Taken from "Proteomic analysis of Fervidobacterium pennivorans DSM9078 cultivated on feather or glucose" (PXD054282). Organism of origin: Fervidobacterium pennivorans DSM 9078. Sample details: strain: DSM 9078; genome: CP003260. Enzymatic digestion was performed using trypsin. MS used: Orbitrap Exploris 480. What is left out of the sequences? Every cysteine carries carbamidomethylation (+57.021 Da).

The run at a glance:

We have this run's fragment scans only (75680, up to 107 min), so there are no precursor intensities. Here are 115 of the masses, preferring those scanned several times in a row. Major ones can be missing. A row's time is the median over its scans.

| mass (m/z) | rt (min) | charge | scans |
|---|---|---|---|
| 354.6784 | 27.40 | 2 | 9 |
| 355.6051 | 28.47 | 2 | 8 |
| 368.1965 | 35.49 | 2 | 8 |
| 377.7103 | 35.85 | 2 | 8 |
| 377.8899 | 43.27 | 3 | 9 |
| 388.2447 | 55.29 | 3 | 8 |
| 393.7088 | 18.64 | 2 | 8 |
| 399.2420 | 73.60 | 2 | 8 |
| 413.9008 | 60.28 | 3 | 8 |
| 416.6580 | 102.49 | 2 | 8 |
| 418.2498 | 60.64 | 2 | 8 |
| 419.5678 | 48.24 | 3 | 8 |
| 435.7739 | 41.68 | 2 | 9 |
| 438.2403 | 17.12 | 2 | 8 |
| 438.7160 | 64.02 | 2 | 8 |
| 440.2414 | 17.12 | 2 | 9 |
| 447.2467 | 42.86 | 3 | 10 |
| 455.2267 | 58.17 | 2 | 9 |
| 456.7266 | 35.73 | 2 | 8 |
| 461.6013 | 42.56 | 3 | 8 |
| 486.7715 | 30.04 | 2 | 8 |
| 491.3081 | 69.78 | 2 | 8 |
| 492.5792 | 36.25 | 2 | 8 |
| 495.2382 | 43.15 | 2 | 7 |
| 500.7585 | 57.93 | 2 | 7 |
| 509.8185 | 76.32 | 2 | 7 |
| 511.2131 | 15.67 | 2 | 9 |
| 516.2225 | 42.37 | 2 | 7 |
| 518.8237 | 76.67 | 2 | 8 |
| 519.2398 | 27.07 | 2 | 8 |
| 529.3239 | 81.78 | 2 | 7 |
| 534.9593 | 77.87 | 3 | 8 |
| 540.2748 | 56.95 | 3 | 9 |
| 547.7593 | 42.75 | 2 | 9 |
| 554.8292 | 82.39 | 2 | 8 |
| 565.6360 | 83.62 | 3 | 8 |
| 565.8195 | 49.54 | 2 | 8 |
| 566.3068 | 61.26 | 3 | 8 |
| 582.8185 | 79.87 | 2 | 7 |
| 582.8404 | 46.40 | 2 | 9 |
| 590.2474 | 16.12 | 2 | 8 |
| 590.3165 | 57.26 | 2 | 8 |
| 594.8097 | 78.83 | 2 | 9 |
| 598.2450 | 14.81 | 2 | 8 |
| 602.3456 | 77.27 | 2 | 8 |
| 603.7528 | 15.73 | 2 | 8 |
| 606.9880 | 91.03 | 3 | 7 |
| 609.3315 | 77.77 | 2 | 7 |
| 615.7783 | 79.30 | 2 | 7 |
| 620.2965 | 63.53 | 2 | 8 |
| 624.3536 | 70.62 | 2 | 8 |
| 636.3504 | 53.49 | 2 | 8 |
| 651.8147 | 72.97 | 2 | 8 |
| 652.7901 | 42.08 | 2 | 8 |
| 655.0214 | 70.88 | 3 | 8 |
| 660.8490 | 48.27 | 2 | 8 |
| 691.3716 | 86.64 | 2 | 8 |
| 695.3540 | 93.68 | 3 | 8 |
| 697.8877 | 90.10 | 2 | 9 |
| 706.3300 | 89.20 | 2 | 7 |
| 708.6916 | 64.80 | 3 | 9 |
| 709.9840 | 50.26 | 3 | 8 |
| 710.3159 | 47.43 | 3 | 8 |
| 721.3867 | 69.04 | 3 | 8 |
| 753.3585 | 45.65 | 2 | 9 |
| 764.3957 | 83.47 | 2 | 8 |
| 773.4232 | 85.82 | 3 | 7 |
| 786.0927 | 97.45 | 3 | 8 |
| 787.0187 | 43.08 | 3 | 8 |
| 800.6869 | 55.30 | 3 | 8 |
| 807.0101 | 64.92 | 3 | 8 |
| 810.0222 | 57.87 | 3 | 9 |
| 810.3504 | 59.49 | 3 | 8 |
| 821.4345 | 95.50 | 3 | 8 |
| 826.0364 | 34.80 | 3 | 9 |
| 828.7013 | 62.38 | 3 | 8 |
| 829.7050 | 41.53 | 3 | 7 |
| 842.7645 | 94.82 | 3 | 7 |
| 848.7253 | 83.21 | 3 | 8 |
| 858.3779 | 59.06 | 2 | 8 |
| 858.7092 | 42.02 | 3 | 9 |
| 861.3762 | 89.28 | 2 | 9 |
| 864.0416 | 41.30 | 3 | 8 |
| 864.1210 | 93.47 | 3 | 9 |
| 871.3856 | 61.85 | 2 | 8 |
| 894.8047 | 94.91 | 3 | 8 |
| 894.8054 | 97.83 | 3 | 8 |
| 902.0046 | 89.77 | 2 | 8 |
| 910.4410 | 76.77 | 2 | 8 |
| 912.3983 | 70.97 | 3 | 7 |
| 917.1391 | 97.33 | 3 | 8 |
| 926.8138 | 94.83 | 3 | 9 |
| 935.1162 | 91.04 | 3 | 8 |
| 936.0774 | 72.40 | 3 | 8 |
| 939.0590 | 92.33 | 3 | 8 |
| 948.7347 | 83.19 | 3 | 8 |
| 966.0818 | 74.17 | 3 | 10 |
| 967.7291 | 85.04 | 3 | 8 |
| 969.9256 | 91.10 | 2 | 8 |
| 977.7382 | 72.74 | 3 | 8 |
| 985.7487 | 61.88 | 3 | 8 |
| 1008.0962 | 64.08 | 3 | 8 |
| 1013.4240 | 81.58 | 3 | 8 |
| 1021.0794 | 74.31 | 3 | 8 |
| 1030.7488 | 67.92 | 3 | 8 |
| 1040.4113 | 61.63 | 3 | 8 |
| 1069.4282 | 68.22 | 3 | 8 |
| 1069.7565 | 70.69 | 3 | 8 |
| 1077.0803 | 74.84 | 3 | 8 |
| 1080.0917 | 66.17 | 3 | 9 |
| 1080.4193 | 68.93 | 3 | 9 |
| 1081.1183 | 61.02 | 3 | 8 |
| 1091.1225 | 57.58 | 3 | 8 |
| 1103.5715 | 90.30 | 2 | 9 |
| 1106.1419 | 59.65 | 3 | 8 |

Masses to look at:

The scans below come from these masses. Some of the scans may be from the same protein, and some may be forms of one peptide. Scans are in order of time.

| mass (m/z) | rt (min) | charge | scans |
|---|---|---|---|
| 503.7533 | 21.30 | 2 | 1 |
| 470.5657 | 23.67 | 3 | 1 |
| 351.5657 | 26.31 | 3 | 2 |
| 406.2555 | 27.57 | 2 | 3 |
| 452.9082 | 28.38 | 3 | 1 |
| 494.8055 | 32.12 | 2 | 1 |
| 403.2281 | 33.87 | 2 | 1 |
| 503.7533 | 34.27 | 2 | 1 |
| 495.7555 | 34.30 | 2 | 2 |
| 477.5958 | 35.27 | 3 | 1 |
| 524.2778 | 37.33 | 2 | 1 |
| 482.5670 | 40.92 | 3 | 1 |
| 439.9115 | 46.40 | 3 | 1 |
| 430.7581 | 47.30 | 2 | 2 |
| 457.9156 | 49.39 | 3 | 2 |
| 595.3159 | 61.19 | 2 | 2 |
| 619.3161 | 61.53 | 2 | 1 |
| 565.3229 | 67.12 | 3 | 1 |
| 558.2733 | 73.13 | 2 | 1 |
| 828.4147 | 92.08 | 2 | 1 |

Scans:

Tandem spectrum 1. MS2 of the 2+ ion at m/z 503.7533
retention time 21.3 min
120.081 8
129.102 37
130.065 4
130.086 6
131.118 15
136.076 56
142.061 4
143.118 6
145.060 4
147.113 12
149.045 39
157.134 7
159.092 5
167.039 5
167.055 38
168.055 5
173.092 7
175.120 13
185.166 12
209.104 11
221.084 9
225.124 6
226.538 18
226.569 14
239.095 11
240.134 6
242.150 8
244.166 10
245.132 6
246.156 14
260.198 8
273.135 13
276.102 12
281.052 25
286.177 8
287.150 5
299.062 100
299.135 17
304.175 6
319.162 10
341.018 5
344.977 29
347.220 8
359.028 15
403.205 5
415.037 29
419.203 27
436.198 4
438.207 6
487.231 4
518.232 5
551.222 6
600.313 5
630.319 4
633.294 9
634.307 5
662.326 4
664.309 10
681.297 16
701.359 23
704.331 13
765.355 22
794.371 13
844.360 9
Possible sequences:
* IQTLDM(ox)NR (highly likely, 90%)
Source protein: Rad50/SbcC-type AAA domain-containing protein (Ferpe_1043, H9UCA7)
Fragment ions:
175.120,y1
436.198,y3
551.222,y4
664.309,y5
765.355,y6
242.150,b2
600.313,y5-CH4SO
701.359,y6-CH4SO
438.207,y7-H2O++
225.124,b2-NH3
Likely co-fragmented peptide: YYYDNNR, charge 2, m/z 504.21; its peaks: y3 403.205, y4 518.232, y5 681.297, y6 844.360

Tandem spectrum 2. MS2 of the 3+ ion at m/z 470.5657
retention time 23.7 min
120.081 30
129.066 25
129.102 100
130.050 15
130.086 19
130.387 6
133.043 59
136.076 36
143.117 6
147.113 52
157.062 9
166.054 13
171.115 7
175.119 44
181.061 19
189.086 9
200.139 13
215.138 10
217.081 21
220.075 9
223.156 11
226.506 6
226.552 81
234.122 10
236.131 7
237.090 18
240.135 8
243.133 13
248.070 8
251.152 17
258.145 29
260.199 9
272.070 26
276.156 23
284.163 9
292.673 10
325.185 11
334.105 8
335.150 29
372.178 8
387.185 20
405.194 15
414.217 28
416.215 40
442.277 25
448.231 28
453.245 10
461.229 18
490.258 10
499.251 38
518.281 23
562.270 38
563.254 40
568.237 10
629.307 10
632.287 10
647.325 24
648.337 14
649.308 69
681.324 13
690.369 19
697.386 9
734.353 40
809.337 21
Possible sequences:
* KTEGM(ox)ISELEEK (almost certain, 99%)
Source protein: Rad50/SbcC-type AAA domain-containing protein (Ferpe_1043, H9UCA7)
Fragment ions:
147.113,y1
276.156,y2
405.194,y3
518.281,y4
647.325,y5
734.353,y6
416.215,b4
563.254,b5
632.287,b11++
129.102,y1-H2O
130.086,y1-NH3
258.145,y2-H2O
387.185,y3-H2O
629.307,y5-H2O
499.251,b5-CH4SO
334.105,int(EGM(ox))
372.178,int(ELE)

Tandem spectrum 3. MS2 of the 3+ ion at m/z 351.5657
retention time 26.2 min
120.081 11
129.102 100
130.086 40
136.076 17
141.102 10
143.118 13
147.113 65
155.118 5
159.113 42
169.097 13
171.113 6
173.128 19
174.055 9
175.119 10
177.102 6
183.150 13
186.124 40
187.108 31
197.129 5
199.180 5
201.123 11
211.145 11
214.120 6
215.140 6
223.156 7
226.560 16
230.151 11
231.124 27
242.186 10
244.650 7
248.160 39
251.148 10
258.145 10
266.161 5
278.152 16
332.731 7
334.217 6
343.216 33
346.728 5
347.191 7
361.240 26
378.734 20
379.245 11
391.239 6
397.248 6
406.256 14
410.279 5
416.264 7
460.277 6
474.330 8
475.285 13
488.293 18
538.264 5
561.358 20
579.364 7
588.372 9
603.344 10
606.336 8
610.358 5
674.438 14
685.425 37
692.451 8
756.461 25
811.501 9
Possible sequences:
* LKHLSLLTK (almost certain, 99%)
Source protein: Rad50/SbcC-type AAA domain-containing protein (Ferpe_1043, H9UCA7)
Fragment ions:
147.113,y1
248.160,y2
361.240,y3
474.330,y4
561.358,y5
674.438,y6
811.501,y7
406.256,y7++
242.186,b2
379.245,b3
579.364,b5
692.451,b6
346.728,b6++
129.102,y1-H2O
130.086,y1-NH3
230.151,y2-H2O
397.248,y7-H2O++

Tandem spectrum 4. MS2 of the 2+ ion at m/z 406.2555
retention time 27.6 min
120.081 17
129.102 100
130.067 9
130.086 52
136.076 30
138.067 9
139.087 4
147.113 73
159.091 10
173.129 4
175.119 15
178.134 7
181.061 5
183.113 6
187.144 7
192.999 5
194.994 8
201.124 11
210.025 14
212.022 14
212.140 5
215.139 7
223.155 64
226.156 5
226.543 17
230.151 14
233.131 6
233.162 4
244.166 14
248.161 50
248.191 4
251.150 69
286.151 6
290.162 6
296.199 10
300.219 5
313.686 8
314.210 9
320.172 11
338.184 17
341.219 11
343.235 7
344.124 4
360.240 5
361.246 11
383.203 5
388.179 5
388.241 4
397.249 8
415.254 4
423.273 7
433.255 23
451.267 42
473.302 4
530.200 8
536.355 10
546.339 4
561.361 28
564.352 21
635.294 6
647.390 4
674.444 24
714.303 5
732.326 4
Against scan 3, this peptide measures about 241.18 Da lighter. Shared peaks include that scan's y1, y2, y3, y5 and y6. Shifted by that mass: scan 3's b5 to 338.184 (b3 here), b6 to 451.267 (b4 here).
Possible sequences:
* HLSLLTK (almost certain, 99%)
Source protein: Rad50/SbcC-type AAA domain-containing protein (Ferpe_1043, H9UCA7)
Fragment ions:
147.113,y1
248.161,y2
361.246,y3
561.361,y5
674.444,y6
251.150,b2
338.184,b3
451.267,b4
564.352,b5
129.102,y1-H2O
130.086,y1-NH3
230.151,y2-H2O
343.235,y3-H2O
320.172,b3-H2O
433.255,b4-H2O
546.339,b5-H2O
647.390,b6-H2O
223.155,a2
423.273,a4
536.355,a5
397.249,prec-H2O++
173.129,int(LS-CO)
183.113,int(LS-H2O)
187.144,int(LT-CO)
201.124,int(LS)
215.139,int(LT)
296.199,int(LSL-H2O)
314.210,int(LSL)
415.254,int(SLLT)

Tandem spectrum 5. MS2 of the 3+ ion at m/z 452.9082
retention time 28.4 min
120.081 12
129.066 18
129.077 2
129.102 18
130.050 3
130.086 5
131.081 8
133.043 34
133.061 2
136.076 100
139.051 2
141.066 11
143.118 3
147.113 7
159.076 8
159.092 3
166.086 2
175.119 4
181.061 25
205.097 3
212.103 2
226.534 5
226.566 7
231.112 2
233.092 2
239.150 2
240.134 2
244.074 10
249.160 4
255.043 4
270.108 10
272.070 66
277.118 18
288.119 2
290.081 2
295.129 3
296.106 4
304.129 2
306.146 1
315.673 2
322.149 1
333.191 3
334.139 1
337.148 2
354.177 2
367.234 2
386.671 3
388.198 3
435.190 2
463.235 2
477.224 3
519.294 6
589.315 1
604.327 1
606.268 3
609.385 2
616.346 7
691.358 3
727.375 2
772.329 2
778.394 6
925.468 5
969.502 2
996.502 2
Possible sequences:
* MKQPQQPSVWK (more likely than not, 80%)
Source protein: Rad50/SbcC-type AAA domain-containing protein (Ferpe_1043, H9UCA7), if the peptide is right
Fragment ions:
147.113,y1
333.191,y2
519.294,y4
616.346,y5
969.502,y8
388.198,b3
925.468,b8
463.235,b8++
129.102,y1-H2O
130.086,y1-NH3
727.375,y6-NH3
604.327,y10-H2O++
159.092,immonium W

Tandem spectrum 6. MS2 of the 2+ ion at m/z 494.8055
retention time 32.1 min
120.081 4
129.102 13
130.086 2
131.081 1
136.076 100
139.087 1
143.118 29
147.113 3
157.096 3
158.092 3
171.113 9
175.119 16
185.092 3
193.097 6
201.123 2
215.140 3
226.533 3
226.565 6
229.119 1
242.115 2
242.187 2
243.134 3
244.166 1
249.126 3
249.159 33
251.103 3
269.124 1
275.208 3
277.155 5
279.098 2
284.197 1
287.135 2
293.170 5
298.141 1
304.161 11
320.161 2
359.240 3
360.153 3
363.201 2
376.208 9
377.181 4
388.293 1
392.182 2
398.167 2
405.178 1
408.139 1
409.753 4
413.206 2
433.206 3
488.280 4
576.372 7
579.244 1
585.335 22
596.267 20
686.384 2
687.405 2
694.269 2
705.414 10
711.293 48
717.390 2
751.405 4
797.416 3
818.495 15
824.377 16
Possible sequences:
* GILESTLKK (almost certain, 99%)
Source protein: Rad50/SbcC-type AAA domain-containing protein (Ferpe_1043, H9UCA7)
Fragment ions:
147.113,y1
275.208,y2
388.293,y3
576.372,y5
705.414,y6
818.495,y7
409.753,y7++
171.113,b2
284.197,b3
129.102,y1-H2O
130.086,y1-NH3
687.405,y6-H2O
143.118,a2
Likely co-fragmented peptide: YLDYEER, charge 2, m/z 494.22; its peaks: y1 175.119, b2 277.155, y2 304.161, b3 392.182, y3 433.206, y4 596.267, y5 711.293, y6 824.377

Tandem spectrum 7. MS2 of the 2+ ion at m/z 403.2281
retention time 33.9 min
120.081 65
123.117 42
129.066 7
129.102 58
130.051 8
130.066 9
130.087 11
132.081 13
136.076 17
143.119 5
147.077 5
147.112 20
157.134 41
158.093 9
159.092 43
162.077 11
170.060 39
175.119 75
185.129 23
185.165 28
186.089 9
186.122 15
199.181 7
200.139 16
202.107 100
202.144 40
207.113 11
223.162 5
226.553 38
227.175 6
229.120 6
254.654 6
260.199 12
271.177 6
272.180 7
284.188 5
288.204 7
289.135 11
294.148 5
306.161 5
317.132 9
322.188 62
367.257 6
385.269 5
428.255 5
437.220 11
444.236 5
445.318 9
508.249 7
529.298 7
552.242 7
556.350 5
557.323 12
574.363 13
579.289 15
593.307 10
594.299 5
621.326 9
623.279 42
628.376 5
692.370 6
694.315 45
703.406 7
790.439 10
Possible sequences:
* LVEVAM(ox)K (highly likely, 90%)
Source protein: Rad50/SbcC-type AAA domain-containing protein (Ferpe_1043, H9UCA7)
Fragment ions:
147.112,y1
294.148,y2
593.307,y5
692.370,y6
129.102,y1-H2O
130.087,y1-NH3
529.298,y5-CH4SO
185.165,a2

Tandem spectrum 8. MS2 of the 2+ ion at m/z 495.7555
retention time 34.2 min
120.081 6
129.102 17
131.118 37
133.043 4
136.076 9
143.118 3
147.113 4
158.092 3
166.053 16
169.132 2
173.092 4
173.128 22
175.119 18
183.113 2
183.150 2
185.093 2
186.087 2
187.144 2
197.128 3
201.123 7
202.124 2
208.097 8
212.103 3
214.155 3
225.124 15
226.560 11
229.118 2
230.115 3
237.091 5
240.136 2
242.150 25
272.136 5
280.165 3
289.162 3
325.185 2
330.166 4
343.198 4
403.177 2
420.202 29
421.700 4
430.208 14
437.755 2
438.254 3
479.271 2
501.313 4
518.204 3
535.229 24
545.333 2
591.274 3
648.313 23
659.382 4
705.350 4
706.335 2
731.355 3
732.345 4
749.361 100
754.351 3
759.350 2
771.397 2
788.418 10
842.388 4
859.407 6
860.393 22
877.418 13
Against scan 1, the neutral mass is about 16.00 Da lighter. Shared peaks include that scan's b2 and y1. Shifted by that mass: that scan's y3 to 420.202, y4 to 535.229, y5 to 648.313, y6 to 749.361.
Possible sequences:
* IQTLDMNR (almost certain, 99%)
Source protein: Rad50/SbcC-type AAA domain-containing protein (Ferpe_1043, H9UCA7)
Fragment ions:
175.119,y1
289.162,y2
420.202,y3
535.229,y4
648.313,y5
749.361,y6
877.418,y7
242.150,b2
343.198,b3
158.092,y1-NH3
272.136,y2-NH3
403.177,y3-NH3
518.204,y4-NH3
731.355,y6-H2O
859.407,y7-H2O
860.393,y7-NH3
430.208,y7-H2O++
225.124,b2-NH3
325.185,b3-H2O
214.155,a2
201.123,int(LD-CO)
212.103,int(QT-H2O)
229.118,int(LD)
230.115,int(QT)
330.166,int(TLD)
202.124,int(LD-CO) 13C

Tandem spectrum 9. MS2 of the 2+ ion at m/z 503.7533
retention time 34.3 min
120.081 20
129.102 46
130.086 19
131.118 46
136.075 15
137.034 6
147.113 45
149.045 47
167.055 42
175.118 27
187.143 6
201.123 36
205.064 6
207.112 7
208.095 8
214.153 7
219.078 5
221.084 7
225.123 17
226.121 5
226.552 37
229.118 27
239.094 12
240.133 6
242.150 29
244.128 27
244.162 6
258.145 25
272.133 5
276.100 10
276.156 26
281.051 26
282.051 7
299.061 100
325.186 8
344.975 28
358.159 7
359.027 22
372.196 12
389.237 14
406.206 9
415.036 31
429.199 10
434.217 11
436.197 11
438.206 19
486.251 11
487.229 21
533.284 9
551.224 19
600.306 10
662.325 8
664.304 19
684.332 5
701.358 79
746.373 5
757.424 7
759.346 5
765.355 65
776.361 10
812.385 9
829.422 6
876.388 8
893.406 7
The same precursor as scan 1, but 13 min later. The peaks in common include that scan's b2, y1, y3, y4, y5 and y6.
Possible sequences:
* IQTLDM(ox)NR (almost certain, 99%)
Source protein: Rad50/SbcC-type AAA domain-containing protein (Ferpe_1043, H9UCA7)
Fragment ions:
175.118,y1
436.197,y3
551.224,y4
664.304,y5
765.355,y6
893.406,y7
242.150,b2
272.133,y2-NH3
372.196,y3-CH4SO
487.229,y4-CH4SO
600.306,y5-CH4SO
701.358,y6-CH4SO
876.388,y7-NH3
438.206,y7-H2O++
225.123,b2-NH3
325.186,b3-H2O
214.153,a2

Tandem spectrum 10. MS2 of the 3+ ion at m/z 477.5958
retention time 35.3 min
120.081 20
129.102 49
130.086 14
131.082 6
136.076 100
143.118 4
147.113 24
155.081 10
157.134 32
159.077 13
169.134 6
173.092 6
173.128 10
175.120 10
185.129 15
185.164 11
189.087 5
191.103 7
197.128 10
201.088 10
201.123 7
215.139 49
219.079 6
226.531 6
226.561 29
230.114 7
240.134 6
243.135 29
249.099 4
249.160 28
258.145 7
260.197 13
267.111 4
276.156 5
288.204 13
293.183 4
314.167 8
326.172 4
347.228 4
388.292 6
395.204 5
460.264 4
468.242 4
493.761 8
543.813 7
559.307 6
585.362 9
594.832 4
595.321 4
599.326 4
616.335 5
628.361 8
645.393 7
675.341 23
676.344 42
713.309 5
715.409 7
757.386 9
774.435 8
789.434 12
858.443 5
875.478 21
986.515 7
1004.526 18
Possible sequences:
* LEALETEQEKLK (almost certain, 99%)
Source protein: Rad50/SbcC-type AAA domain-containing protein (Ferpe_1043, H9UCA7)
Fragment ions:
147.113,y1
260.197,y2
388.292,y3
645.393,y5
774.435,y6
875.478,y7
1004.526,y8
559.307,y9++
594.832,y10++
243.135,b2
314.167,b3
129.102,y1-H2O
130.086,y1-NH3
628.361,y5-NH3
986.515,y8-H2O
493.761,y8-H2O++
215.139,a2

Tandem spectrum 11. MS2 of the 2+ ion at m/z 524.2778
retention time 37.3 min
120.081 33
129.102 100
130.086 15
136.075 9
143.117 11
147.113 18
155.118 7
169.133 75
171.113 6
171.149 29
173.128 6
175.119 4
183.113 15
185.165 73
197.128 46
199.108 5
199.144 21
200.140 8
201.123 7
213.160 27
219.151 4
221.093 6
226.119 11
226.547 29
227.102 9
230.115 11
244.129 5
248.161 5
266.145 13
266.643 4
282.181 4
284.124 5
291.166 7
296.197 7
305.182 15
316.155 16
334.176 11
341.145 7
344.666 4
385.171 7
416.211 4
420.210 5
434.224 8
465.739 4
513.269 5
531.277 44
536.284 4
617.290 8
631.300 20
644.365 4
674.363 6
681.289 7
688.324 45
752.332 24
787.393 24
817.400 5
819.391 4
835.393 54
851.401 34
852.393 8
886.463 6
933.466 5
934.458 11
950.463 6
Possible sequences:
* IVFGPNESGK (almost certain, 99%)
Source protein: Rad50/SbcC-type AAA domain-containing protein (Ferpe_1043, H9UCA7)
Fragment ions:
147.113,y1
291.166,y3
420.210,y4
631.300,y6
316.155,y6++
688.324,y7
344.666,y7++
835.393,y8
934.458,y9
213.160,b2
129.102,y1-H2O
130.086,y1-NH3
185.165,a2
341.145,int(PNE)
120.081,immonium F

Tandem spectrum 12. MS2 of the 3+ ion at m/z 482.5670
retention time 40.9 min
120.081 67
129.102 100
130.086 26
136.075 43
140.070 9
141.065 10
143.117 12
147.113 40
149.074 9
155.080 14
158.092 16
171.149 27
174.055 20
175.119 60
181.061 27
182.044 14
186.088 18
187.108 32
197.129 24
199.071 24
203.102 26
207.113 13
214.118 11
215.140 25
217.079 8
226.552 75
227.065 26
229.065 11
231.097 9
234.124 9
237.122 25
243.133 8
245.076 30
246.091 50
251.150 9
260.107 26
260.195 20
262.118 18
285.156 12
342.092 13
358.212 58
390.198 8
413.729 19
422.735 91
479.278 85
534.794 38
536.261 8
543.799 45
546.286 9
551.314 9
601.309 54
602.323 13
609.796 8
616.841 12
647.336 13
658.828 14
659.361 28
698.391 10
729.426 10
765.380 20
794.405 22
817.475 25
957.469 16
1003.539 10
Possible sequences:
* EDDELEAVRVDR (almost certain, 99%)
Source protein: Rad50/SbcC-type AAA domain-containing protein (Ferpe_1043, H9UCA7)
Fragment ions:
175.119,y1
358.212,y6++
422.735,y7++
479.278,y8++
543.799,y9++
601.309,y10++
658.828,y11++
245.076,b2
158.092,y1-NH3
698.391,y6-NH3
413.729,y7-H2O++
534.794,y9-H2O++
227.065,b2-H2O
342.092,b3-H2O
217.079,a2

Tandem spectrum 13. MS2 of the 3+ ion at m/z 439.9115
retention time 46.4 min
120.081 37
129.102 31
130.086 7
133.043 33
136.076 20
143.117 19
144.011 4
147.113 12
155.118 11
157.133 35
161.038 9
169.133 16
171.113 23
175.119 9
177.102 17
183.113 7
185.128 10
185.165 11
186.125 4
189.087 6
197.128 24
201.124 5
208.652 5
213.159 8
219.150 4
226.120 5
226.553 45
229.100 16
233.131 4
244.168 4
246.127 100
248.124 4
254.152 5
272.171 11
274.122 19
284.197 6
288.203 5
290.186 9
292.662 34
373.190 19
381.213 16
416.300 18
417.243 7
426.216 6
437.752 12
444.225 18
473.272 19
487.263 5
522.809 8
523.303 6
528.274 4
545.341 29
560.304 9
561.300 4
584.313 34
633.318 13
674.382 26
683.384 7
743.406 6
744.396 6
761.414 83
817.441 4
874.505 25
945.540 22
Possible sequences:
* CLVAISEEIRK (about even, 50%)
* CLVALSEEIRK (about even, 50%)
Source protein: Rad50/SbcC-type AAA domain-containing protein (Ferpe_1043, H9UCA7)
Fragment ions for the first candidate:
147.113,y1
416.300,y3
208.652,y3++
545.341,y4
674.382,y5
761.414,y6
381.213,y6++
874.505,y7
437.752,y7++
945.540,y8
473.272,y8++
522.809,y9++
274.122,b2
373.190,b3
444.225,b4
129.102,y1-H2O
130.086,y1-NH3
743.406,y6-H2O
744.396,y6-NH3
426.216,b4-H2O
133.043,a1
246.127,a2
143.117,int(VA-CO)
157.133,int(AI-CO)
171.113,int(VA)
183.113,int(IS-H2O)
185.128,int(AI)
185.165,int(LV-CO)
201.124,int(IS)
213.159,int(LV)
284.197,int(LVA)
528.274,int(EEIR)

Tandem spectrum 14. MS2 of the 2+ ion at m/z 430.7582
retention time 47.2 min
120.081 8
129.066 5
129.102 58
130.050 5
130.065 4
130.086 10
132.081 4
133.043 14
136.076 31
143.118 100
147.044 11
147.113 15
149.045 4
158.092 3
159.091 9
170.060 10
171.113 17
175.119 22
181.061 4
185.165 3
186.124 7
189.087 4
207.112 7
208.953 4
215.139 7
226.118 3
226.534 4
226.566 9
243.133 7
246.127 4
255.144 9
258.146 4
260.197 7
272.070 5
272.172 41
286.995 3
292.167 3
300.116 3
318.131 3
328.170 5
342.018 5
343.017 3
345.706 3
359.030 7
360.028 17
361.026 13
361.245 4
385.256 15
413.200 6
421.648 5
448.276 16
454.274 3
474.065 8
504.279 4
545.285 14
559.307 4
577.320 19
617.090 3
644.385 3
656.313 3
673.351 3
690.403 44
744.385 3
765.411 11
Against scan 6, the neutral mass is about 128.09 Da lighter. The peaks in common include scan 6's b2 and y1. Shifted by that mass, divided by the ion's charge: scan 6's y3 to 260.197 (y2 here), y5 to 448.276 (y4 here), y6 to 577.320 (y5 here), y7 to 690.403 (y6 here), y7++ to 345.706 (y6++ here).
Possible sequences:
* GILESTLK (almost certain, 99%)
Source protein: Rad50/SbcC-type AAA domain-containing protein (Ferpe_1043, H9UCA7)
Fragment ions:
147.113,y1
260.197,y2
361.245,y3
448.276,y4
577.320,y5
690.403,y6
345.706,y6++
171.113,b2
129.102,y1-H2O
130.086,y1-NH3
559.307,y5-H2O
143.118,a2
318.131,int(EST)

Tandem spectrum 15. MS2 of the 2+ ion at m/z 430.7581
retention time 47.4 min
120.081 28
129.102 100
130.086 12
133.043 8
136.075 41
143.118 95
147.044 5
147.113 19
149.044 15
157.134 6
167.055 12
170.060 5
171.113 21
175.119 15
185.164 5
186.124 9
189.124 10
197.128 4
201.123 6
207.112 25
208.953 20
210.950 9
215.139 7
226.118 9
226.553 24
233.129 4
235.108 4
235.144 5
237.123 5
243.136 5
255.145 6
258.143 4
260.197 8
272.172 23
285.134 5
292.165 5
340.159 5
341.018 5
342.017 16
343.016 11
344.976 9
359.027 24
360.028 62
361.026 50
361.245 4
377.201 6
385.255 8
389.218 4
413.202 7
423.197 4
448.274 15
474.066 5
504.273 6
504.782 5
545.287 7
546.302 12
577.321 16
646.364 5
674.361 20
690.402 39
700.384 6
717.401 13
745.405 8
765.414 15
The same precursor as scan 14 and at about the same time. Shared peaks include scan 14's b2, y1, y2, y3, y4, y5 and y6.
Possible sequences:
* GILESTLK (almost certain, 99%)
Source protein: Rad50/SbcC-type AAA domain-containing protein (Ferpe_1043, H9UCA7)
Fragment ions:
147.113,y1
260.197,y2
361.245,y3
448.274,y4
577.321,y5
690.402,y6
171.113,b2
129.102,y1-H2O
130.086,y1-NH3
143.118,a2

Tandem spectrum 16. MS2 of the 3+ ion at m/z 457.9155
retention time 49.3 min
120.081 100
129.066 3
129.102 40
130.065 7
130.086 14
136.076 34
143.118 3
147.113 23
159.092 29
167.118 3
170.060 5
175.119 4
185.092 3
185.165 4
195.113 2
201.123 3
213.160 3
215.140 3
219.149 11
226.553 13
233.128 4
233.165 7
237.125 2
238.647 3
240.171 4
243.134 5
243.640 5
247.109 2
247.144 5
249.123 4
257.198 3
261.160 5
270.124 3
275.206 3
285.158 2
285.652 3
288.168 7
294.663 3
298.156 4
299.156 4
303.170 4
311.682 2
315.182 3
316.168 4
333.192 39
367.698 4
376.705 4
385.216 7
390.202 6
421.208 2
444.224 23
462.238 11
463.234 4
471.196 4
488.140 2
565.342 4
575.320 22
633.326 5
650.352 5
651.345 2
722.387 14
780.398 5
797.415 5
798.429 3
Possible sequences:
* KKYTEFLEWK (almost certain, 99%)
Source protein: Rad50/SbcC-type AAA domain-containing protein (Ferpe_1043, H9UCA7)
Fragment ions:
147.113,y1
333.192,y2
462.238,y3
575.320,y4
722.387,y5
257.198,b2
129.102,b2++
261.160,b4++
650.352,b5
797.415,b6
130.086,y1-NH3
315.182,y2-H2O
316.168,y2-NH3
444.224,y3-H2O
240.171,b2-NH3
633.326,b5-NH3
780.398,b6-NH3
215.140,int(LE-CO)
243.134,int(LE)
390.202,int(EFL)
120.081,immonium F
136.076,immonium Y
159.092,immonium W

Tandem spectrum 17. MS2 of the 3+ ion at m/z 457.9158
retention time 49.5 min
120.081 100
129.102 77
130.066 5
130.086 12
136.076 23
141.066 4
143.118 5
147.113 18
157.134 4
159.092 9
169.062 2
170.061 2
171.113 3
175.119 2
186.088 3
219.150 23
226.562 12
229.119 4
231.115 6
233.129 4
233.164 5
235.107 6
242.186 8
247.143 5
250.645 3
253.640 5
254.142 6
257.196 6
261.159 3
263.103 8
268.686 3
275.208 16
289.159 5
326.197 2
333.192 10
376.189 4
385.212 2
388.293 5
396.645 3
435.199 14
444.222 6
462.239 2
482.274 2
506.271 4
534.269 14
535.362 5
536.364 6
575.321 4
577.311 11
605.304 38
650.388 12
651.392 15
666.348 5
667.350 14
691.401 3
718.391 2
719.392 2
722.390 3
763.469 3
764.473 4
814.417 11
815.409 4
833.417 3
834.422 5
Same precursor as scan 16 and at about the same time. The peaks in common include that scan's b2, b2++, b4++, y1, y2, y3, y4 and y5.
Possible sequences:
* KKYTEFLEWK (almost certain, 99%)
Source protein: Rad50/SbcC-type AAA domain-containing protein (Ferpe_1043, H9UCA7)
Fragment ions:
147.113,y1
333.192,y2
462.239,y3
575.321,y4
722.390,y5
257.196,b2
129.102,b2++
261.159,b4++
130.086,y1-NH3
444.222,y3-H2O
833.417,y6-H2O
120.081,immonium F
136.076,immonium Y
159.092,immonium W
Likely co-fragmented peptide: YRDVAIDFLKK, charge 3, m/z 456.59; its peaks: y2 275.208, y3 388.293, b3 435.199, b4 534.269, y4 535.362, b5 605.304, y5 650.388, b6 718.391, y6 763.469

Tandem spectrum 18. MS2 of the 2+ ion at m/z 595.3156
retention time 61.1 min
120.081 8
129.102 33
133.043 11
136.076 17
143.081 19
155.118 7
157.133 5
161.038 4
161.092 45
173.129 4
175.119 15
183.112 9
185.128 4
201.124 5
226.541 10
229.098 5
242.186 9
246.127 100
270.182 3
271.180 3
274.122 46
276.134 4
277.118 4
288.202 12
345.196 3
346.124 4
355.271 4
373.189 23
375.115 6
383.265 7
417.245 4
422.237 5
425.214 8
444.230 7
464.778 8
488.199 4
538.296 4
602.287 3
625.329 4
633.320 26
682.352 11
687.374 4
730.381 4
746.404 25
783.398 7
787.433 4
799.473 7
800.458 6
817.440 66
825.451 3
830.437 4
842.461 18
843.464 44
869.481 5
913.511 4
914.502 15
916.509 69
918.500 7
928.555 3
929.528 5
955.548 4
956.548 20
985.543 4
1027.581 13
Possible sequences:
* CLVAISEEIR (about even, 50%)
* CLVALSEEIR (about even, 50%)
Source protein: Rad50/SbcC-type AAA domain-containing protein (Ferpe_1043, H9UCA7)
Fragment ions for the first candidate:
175.119,y1
288.202,y2
417.245,y3
633.320,y5
746.404,y6
817.440,y7
916.509,y8
274.122,b2
373.189,b3
444.230,b4
133.043,a1
246.127,a2
345.196,a3
157.133,int(AI-CO)
173.129,int(IS-CO)
183.112,int(IS-H2O)
185.128,int(AI)
201.124,int(IS)
346.124,int(SEE)

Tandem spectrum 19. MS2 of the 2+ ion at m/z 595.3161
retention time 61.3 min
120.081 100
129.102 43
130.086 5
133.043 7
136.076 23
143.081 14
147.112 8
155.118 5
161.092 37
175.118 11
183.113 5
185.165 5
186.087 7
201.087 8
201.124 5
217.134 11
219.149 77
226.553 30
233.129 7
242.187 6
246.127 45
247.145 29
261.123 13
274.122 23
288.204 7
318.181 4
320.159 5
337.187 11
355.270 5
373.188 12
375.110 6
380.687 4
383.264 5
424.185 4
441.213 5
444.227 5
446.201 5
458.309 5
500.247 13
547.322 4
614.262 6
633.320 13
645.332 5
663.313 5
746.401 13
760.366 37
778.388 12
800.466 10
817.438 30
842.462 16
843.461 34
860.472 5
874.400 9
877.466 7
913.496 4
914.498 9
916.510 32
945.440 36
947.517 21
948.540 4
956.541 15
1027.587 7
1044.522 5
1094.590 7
Possible sequences:
* CLVAISEEIR (about even, 50%)
* CLVALSEEIR (about even, 50%)
Source protein: Rad50/SbcC-type AAA domain-containing protein (Ferpe_1043, H9UCA7)
Fragment ions for the first candidate:
175.118,y1
288.204,y2
633.320,y5
746.401,y6
817.438,y7
916.510,y8
274.122,b2
373.188,b3
444.227,b4
133.043,a1
246.127,a2

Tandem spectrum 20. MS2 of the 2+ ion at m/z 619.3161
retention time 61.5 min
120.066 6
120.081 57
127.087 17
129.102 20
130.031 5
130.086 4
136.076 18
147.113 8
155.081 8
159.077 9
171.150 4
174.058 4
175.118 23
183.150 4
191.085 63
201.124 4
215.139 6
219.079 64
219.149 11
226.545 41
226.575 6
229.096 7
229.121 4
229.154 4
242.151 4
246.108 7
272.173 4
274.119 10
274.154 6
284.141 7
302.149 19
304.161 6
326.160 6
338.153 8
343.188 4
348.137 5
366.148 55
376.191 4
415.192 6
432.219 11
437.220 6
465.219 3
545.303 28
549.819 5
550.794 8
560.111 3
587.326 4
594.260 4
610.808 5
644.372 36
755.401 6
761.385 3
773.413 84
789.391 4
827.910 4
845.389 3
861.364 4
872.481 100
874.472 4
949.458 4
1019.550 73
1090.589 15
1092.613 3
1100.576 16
Possible sequences:
* M(ox)AFVEVLQER (almost certain, 99%)
Source protein: Rad50/SbcC-type AAA domain-containing protein (Ferpe_1043, H9UCA7)
Fragment ions:
175.118,y1
304.161,y2
432.219,y3
545.303,y4
644.372,y5
773.413,y6
872.481,y7
1019.550,y8
1090.589,y9
219.079,b2
366.148,b3
465.219,b4
594.260,b5
415.192,y3-NH3
755.401,y6-H2O
155.081,b2-CH4SO
302.149,b3-CH4SO
348.137,b3-H2O
191.085,a2
338.153,a3
437.220,a4
242.151,int(LQ)
120.081,immonium F

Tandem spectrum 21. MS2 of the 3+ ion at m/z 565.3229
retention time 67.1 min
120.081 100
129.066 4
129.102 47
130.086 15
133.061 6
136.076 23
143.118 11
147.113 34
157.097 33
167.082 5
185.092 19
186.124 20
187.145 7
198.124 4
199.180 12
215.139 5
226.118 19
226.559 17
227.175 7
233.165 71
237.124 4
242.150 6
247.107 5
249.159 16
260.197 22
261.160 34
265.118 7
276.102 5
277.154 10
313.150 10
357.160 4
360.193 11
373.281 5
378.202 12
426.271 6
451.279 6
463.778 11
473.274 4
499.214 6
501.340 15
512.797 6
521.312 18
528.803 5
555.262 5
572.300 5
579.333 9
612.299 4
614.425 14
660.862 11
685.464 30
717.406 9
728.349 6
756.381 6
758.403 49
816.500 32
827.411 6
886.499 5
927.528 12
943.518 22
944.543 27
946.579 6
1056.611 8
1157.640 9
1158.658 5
Possible sequences:
* FLLYTLGKPSNEALK (almost certain, 99%)
Source protein: Rad50/SbcC-type AAA domain-containing protein (Ferpe_1043, H9UCA7)
Fragment ions:
147.113,y1
260.197,y2
758.403,y7
886.499,y8
943.518,y9
1056.611,y10
528.803,y10++
1157.640,y11
579.333,y11++
660.862,y12++
717.406,y13++
261.160,b2
129.102,y1-H2O
130.086,y1-NH3
233.165,a2
186.124,int(GK)
187.145,int(TL-CO)
199.180,int(LL-CO)
215.139,int(TL)
227.175,int(LL)
237.124,int(YT-CO)
247.107,int(YT-H2O)
249.159,int(LY-CO)
265.118,int(YT)
277.154,int(LY)
360.193,int(LYT-H2O)
378.202,int(LYT)
499.214,int(PSNEA)
612.299,int(PSNEAL)
120.081,immonium F
136.076,immonium Y
Likely co-fragmented peptide: SPQMALGAIIK, charge 2, m/z 564.83; its peaks: b2 185.092, b3 313.150, y3 373.281, y5 501.340, y6 614.425, y7 685.464, y8 816.500

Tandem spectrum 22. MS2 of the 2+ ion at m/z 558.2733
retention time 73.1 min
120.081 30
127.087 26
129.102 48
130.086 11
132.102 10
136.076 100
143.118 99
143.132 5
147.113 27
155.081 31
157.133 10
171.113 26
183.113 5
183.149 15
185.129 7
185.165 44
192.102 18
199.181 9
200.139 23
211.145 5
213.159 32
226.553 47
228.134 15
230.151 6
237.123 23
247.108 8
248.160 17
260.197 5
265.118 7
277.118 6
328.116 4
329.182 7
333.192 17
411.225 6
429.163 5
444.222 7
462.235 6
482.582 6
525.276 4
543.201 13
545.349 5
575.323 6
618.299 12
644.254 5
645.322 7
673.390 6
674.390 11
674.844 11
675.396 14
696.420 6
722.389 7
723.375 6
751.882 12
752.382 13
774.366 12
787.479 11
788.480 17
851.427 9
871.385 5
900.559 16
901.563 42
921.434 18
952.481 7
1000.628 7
Against scan 16, this peptide measures about 256.19 Da lighter. Recurring here: scan 16's y1, y2, y3, y4 and y5.
Possible sequences:
* YTEFLEWK (almost certain, 99%)
Source protein: Rad50/SbcC-type AAA domain-containing protein (Ferpe_1043, H9UCA7)
Fragment ions:
147.113,y1
333.192,y2
462.235,y3
575.323,y4
722.389,y5
851.427,y6
952.481,y7
265.118,b2
129.102,y1-H2O
130.086,y1-NH3
444.222,y3-H2O
247.108,b2-H2O
237.123,a2
120.081,immonium F
136.076,immonium Y
Likely co-fragmented peptide: GLGPLGEKFESFYTK, charge 3, m/z 558.29; its peaks: b2 171.113, b3 228.134, y2 248.160, y3 411.225, y5 645.322, y6 774.366, y7 921.434

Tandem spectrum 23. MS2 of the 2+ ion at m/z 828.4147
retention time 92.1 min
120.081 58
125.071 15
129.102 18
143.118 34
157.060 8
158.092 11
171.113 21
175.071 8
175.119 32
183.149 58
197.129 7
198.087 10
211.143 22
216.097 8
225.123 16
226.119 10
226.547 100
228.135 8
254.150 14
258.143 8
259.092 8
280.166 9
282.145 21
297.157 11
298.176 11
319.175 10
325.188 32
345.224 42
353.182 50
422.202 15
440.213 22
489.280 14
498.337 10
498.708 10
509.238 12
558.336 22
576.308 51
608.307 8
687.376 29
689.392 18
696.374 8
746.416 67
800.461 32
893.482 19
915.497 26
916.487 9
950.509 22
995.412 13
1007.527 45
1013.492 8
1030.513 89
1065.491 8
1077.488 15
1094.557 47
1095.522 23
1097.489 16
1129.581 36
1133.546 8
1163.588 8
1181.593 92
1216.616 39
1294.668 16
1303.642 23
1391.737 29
Possible sequences:
* (pyro)-QLGASSVDDLENVGLR (almost certain, 99%)
Source protein: Rad50/SbcC-type AAA domain-containing protein (Ferpe_1043, H9UCA7)
Fragment ions:
175.119,y1
345.224,y3
558.336,y5
687.376,y6
800.461,y7
915.497,y8
1030.513,y9
1129.581,y10
1216.616,y11
1303.642,y12
225.123,b2
282.145,b3
353.182,b4
440.213,b5
158.092,y1-NH3
1013.492,y9-NH3
422.202,b5-H2O
509.238,b6-H2O
608.307,b7-H2O
197.129,a2
254.150,a3
325.188,a4
198.087,int(GAS-H2O)
216.097,int(GAS)

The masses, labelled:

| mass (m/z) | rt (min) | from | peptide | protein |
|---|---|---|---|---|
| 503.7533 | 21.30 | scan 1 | IQTLDM(ox)NR | Rad50/SbcC-type AAA domain-containing protein (H9UCA7) |
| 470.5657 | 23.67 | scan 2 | KTEGM(ox)ISELEEK | Rad50/SbcC-type AAA domain-containing protein (H9UCA7) |
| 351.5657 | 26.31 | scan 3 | LKHLSLLTK | Rad50/SbcC-type AAA domain-containing protein (H9UCA7) |
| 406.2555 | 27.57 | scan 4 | HLSLLTK | Rad50/SbcC-type AAA domain-containing protein (H9UCA7) |
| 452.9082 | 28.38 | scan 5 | MKQPQQPSVWK (uncertain) | Rad50/SbcC-type AAA domain-containing protein (H9UCA7), if the peptide is right |
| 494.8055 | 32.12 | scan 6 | GILESTLKK | Rad50/SbcC-type AAA domain-containing protein (H9UCA7) |
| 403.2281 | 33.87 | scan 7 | LVEVAM(ox)K | Rad50/SbcC-type AAA domain-containing protein (H9UCA7) |
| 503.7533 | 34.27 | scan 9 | IQTLDM(ox)NR | Rad50/SbcC-type AAA domain-containing protein (H9UCA7) |
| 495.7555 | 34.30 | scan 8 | IQTLDMNR | Rad50/SbcC-type AAA domain-containing protein (H9UCA7) |
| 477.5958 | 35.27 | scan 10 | LEALETEQEKLK | Rad50/SbcC-type AAA domain-containing protein (H9UCA7) |
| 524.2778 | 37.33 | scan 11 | IVFGPNESGK | Rad50/SbcC-type AAA domain-containing protein (H9UCA7) |
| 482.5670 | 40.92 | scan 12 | EDDELEAVRVDR | Rad50/SbcC-type AAA domain-containing protein (H9UCA7) |
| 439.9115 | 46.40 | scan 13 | CLVAISEEIRK (I or L uncertain) | Rad50/SbcC-type AAA domain-containing protein (H9UCA7) |
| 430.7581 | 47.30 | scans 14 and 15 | GILESTLK | Rad50/SbcC-type AAA domain-containing protein (H9UCA7) |
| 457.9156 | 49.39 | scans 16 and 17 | KKYTEFLEWK | Rad50/SbcC-type AAA domain-containing protein (H9UCA7) |
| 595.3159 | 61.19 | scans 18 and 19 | CLVAISEEIR (I or L uncertain) | Rad50/SbcC-type AAA domain-containing protein (H9UCA7) |
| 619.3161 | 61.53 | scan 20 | M(ox)AFVEVLQER | Rad50/SbcC-type AAA domain-containing protein (H9UCA7) |
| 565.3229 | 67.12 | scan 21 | FLLYTLGKPSNEALK | Rad50/SbcC-type AAA domain-containing protein (H9UCA7) |
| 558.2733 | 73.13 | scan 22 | YTEFLEWK | Rad50/SbcC-type AAA domain-containing protein (H9UCA7) |
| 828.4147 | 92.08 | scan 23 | (pyro)-QLGASSVDDLENVGLR | Rad50/SbcC-type AAA domain-containing protein (H9UCA7) |

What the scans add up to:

- Scans 1, 2, 3, 4, 6, 7, 8, 9, 10, 11, 12, 13, 14, 15, 16, 17, 18, 19, 20, 21, 22 and 23: 17 peptides of Rad50/SbcC-type AAA domain-containing protein (Ferpe_1043, H9UCA7). These scans cover residues 27-36, 42-56, 101-121, 139-168, 260-271, 287-311, 425-441 and 465-474 of its 819 residues. Scan 5 may belong here too.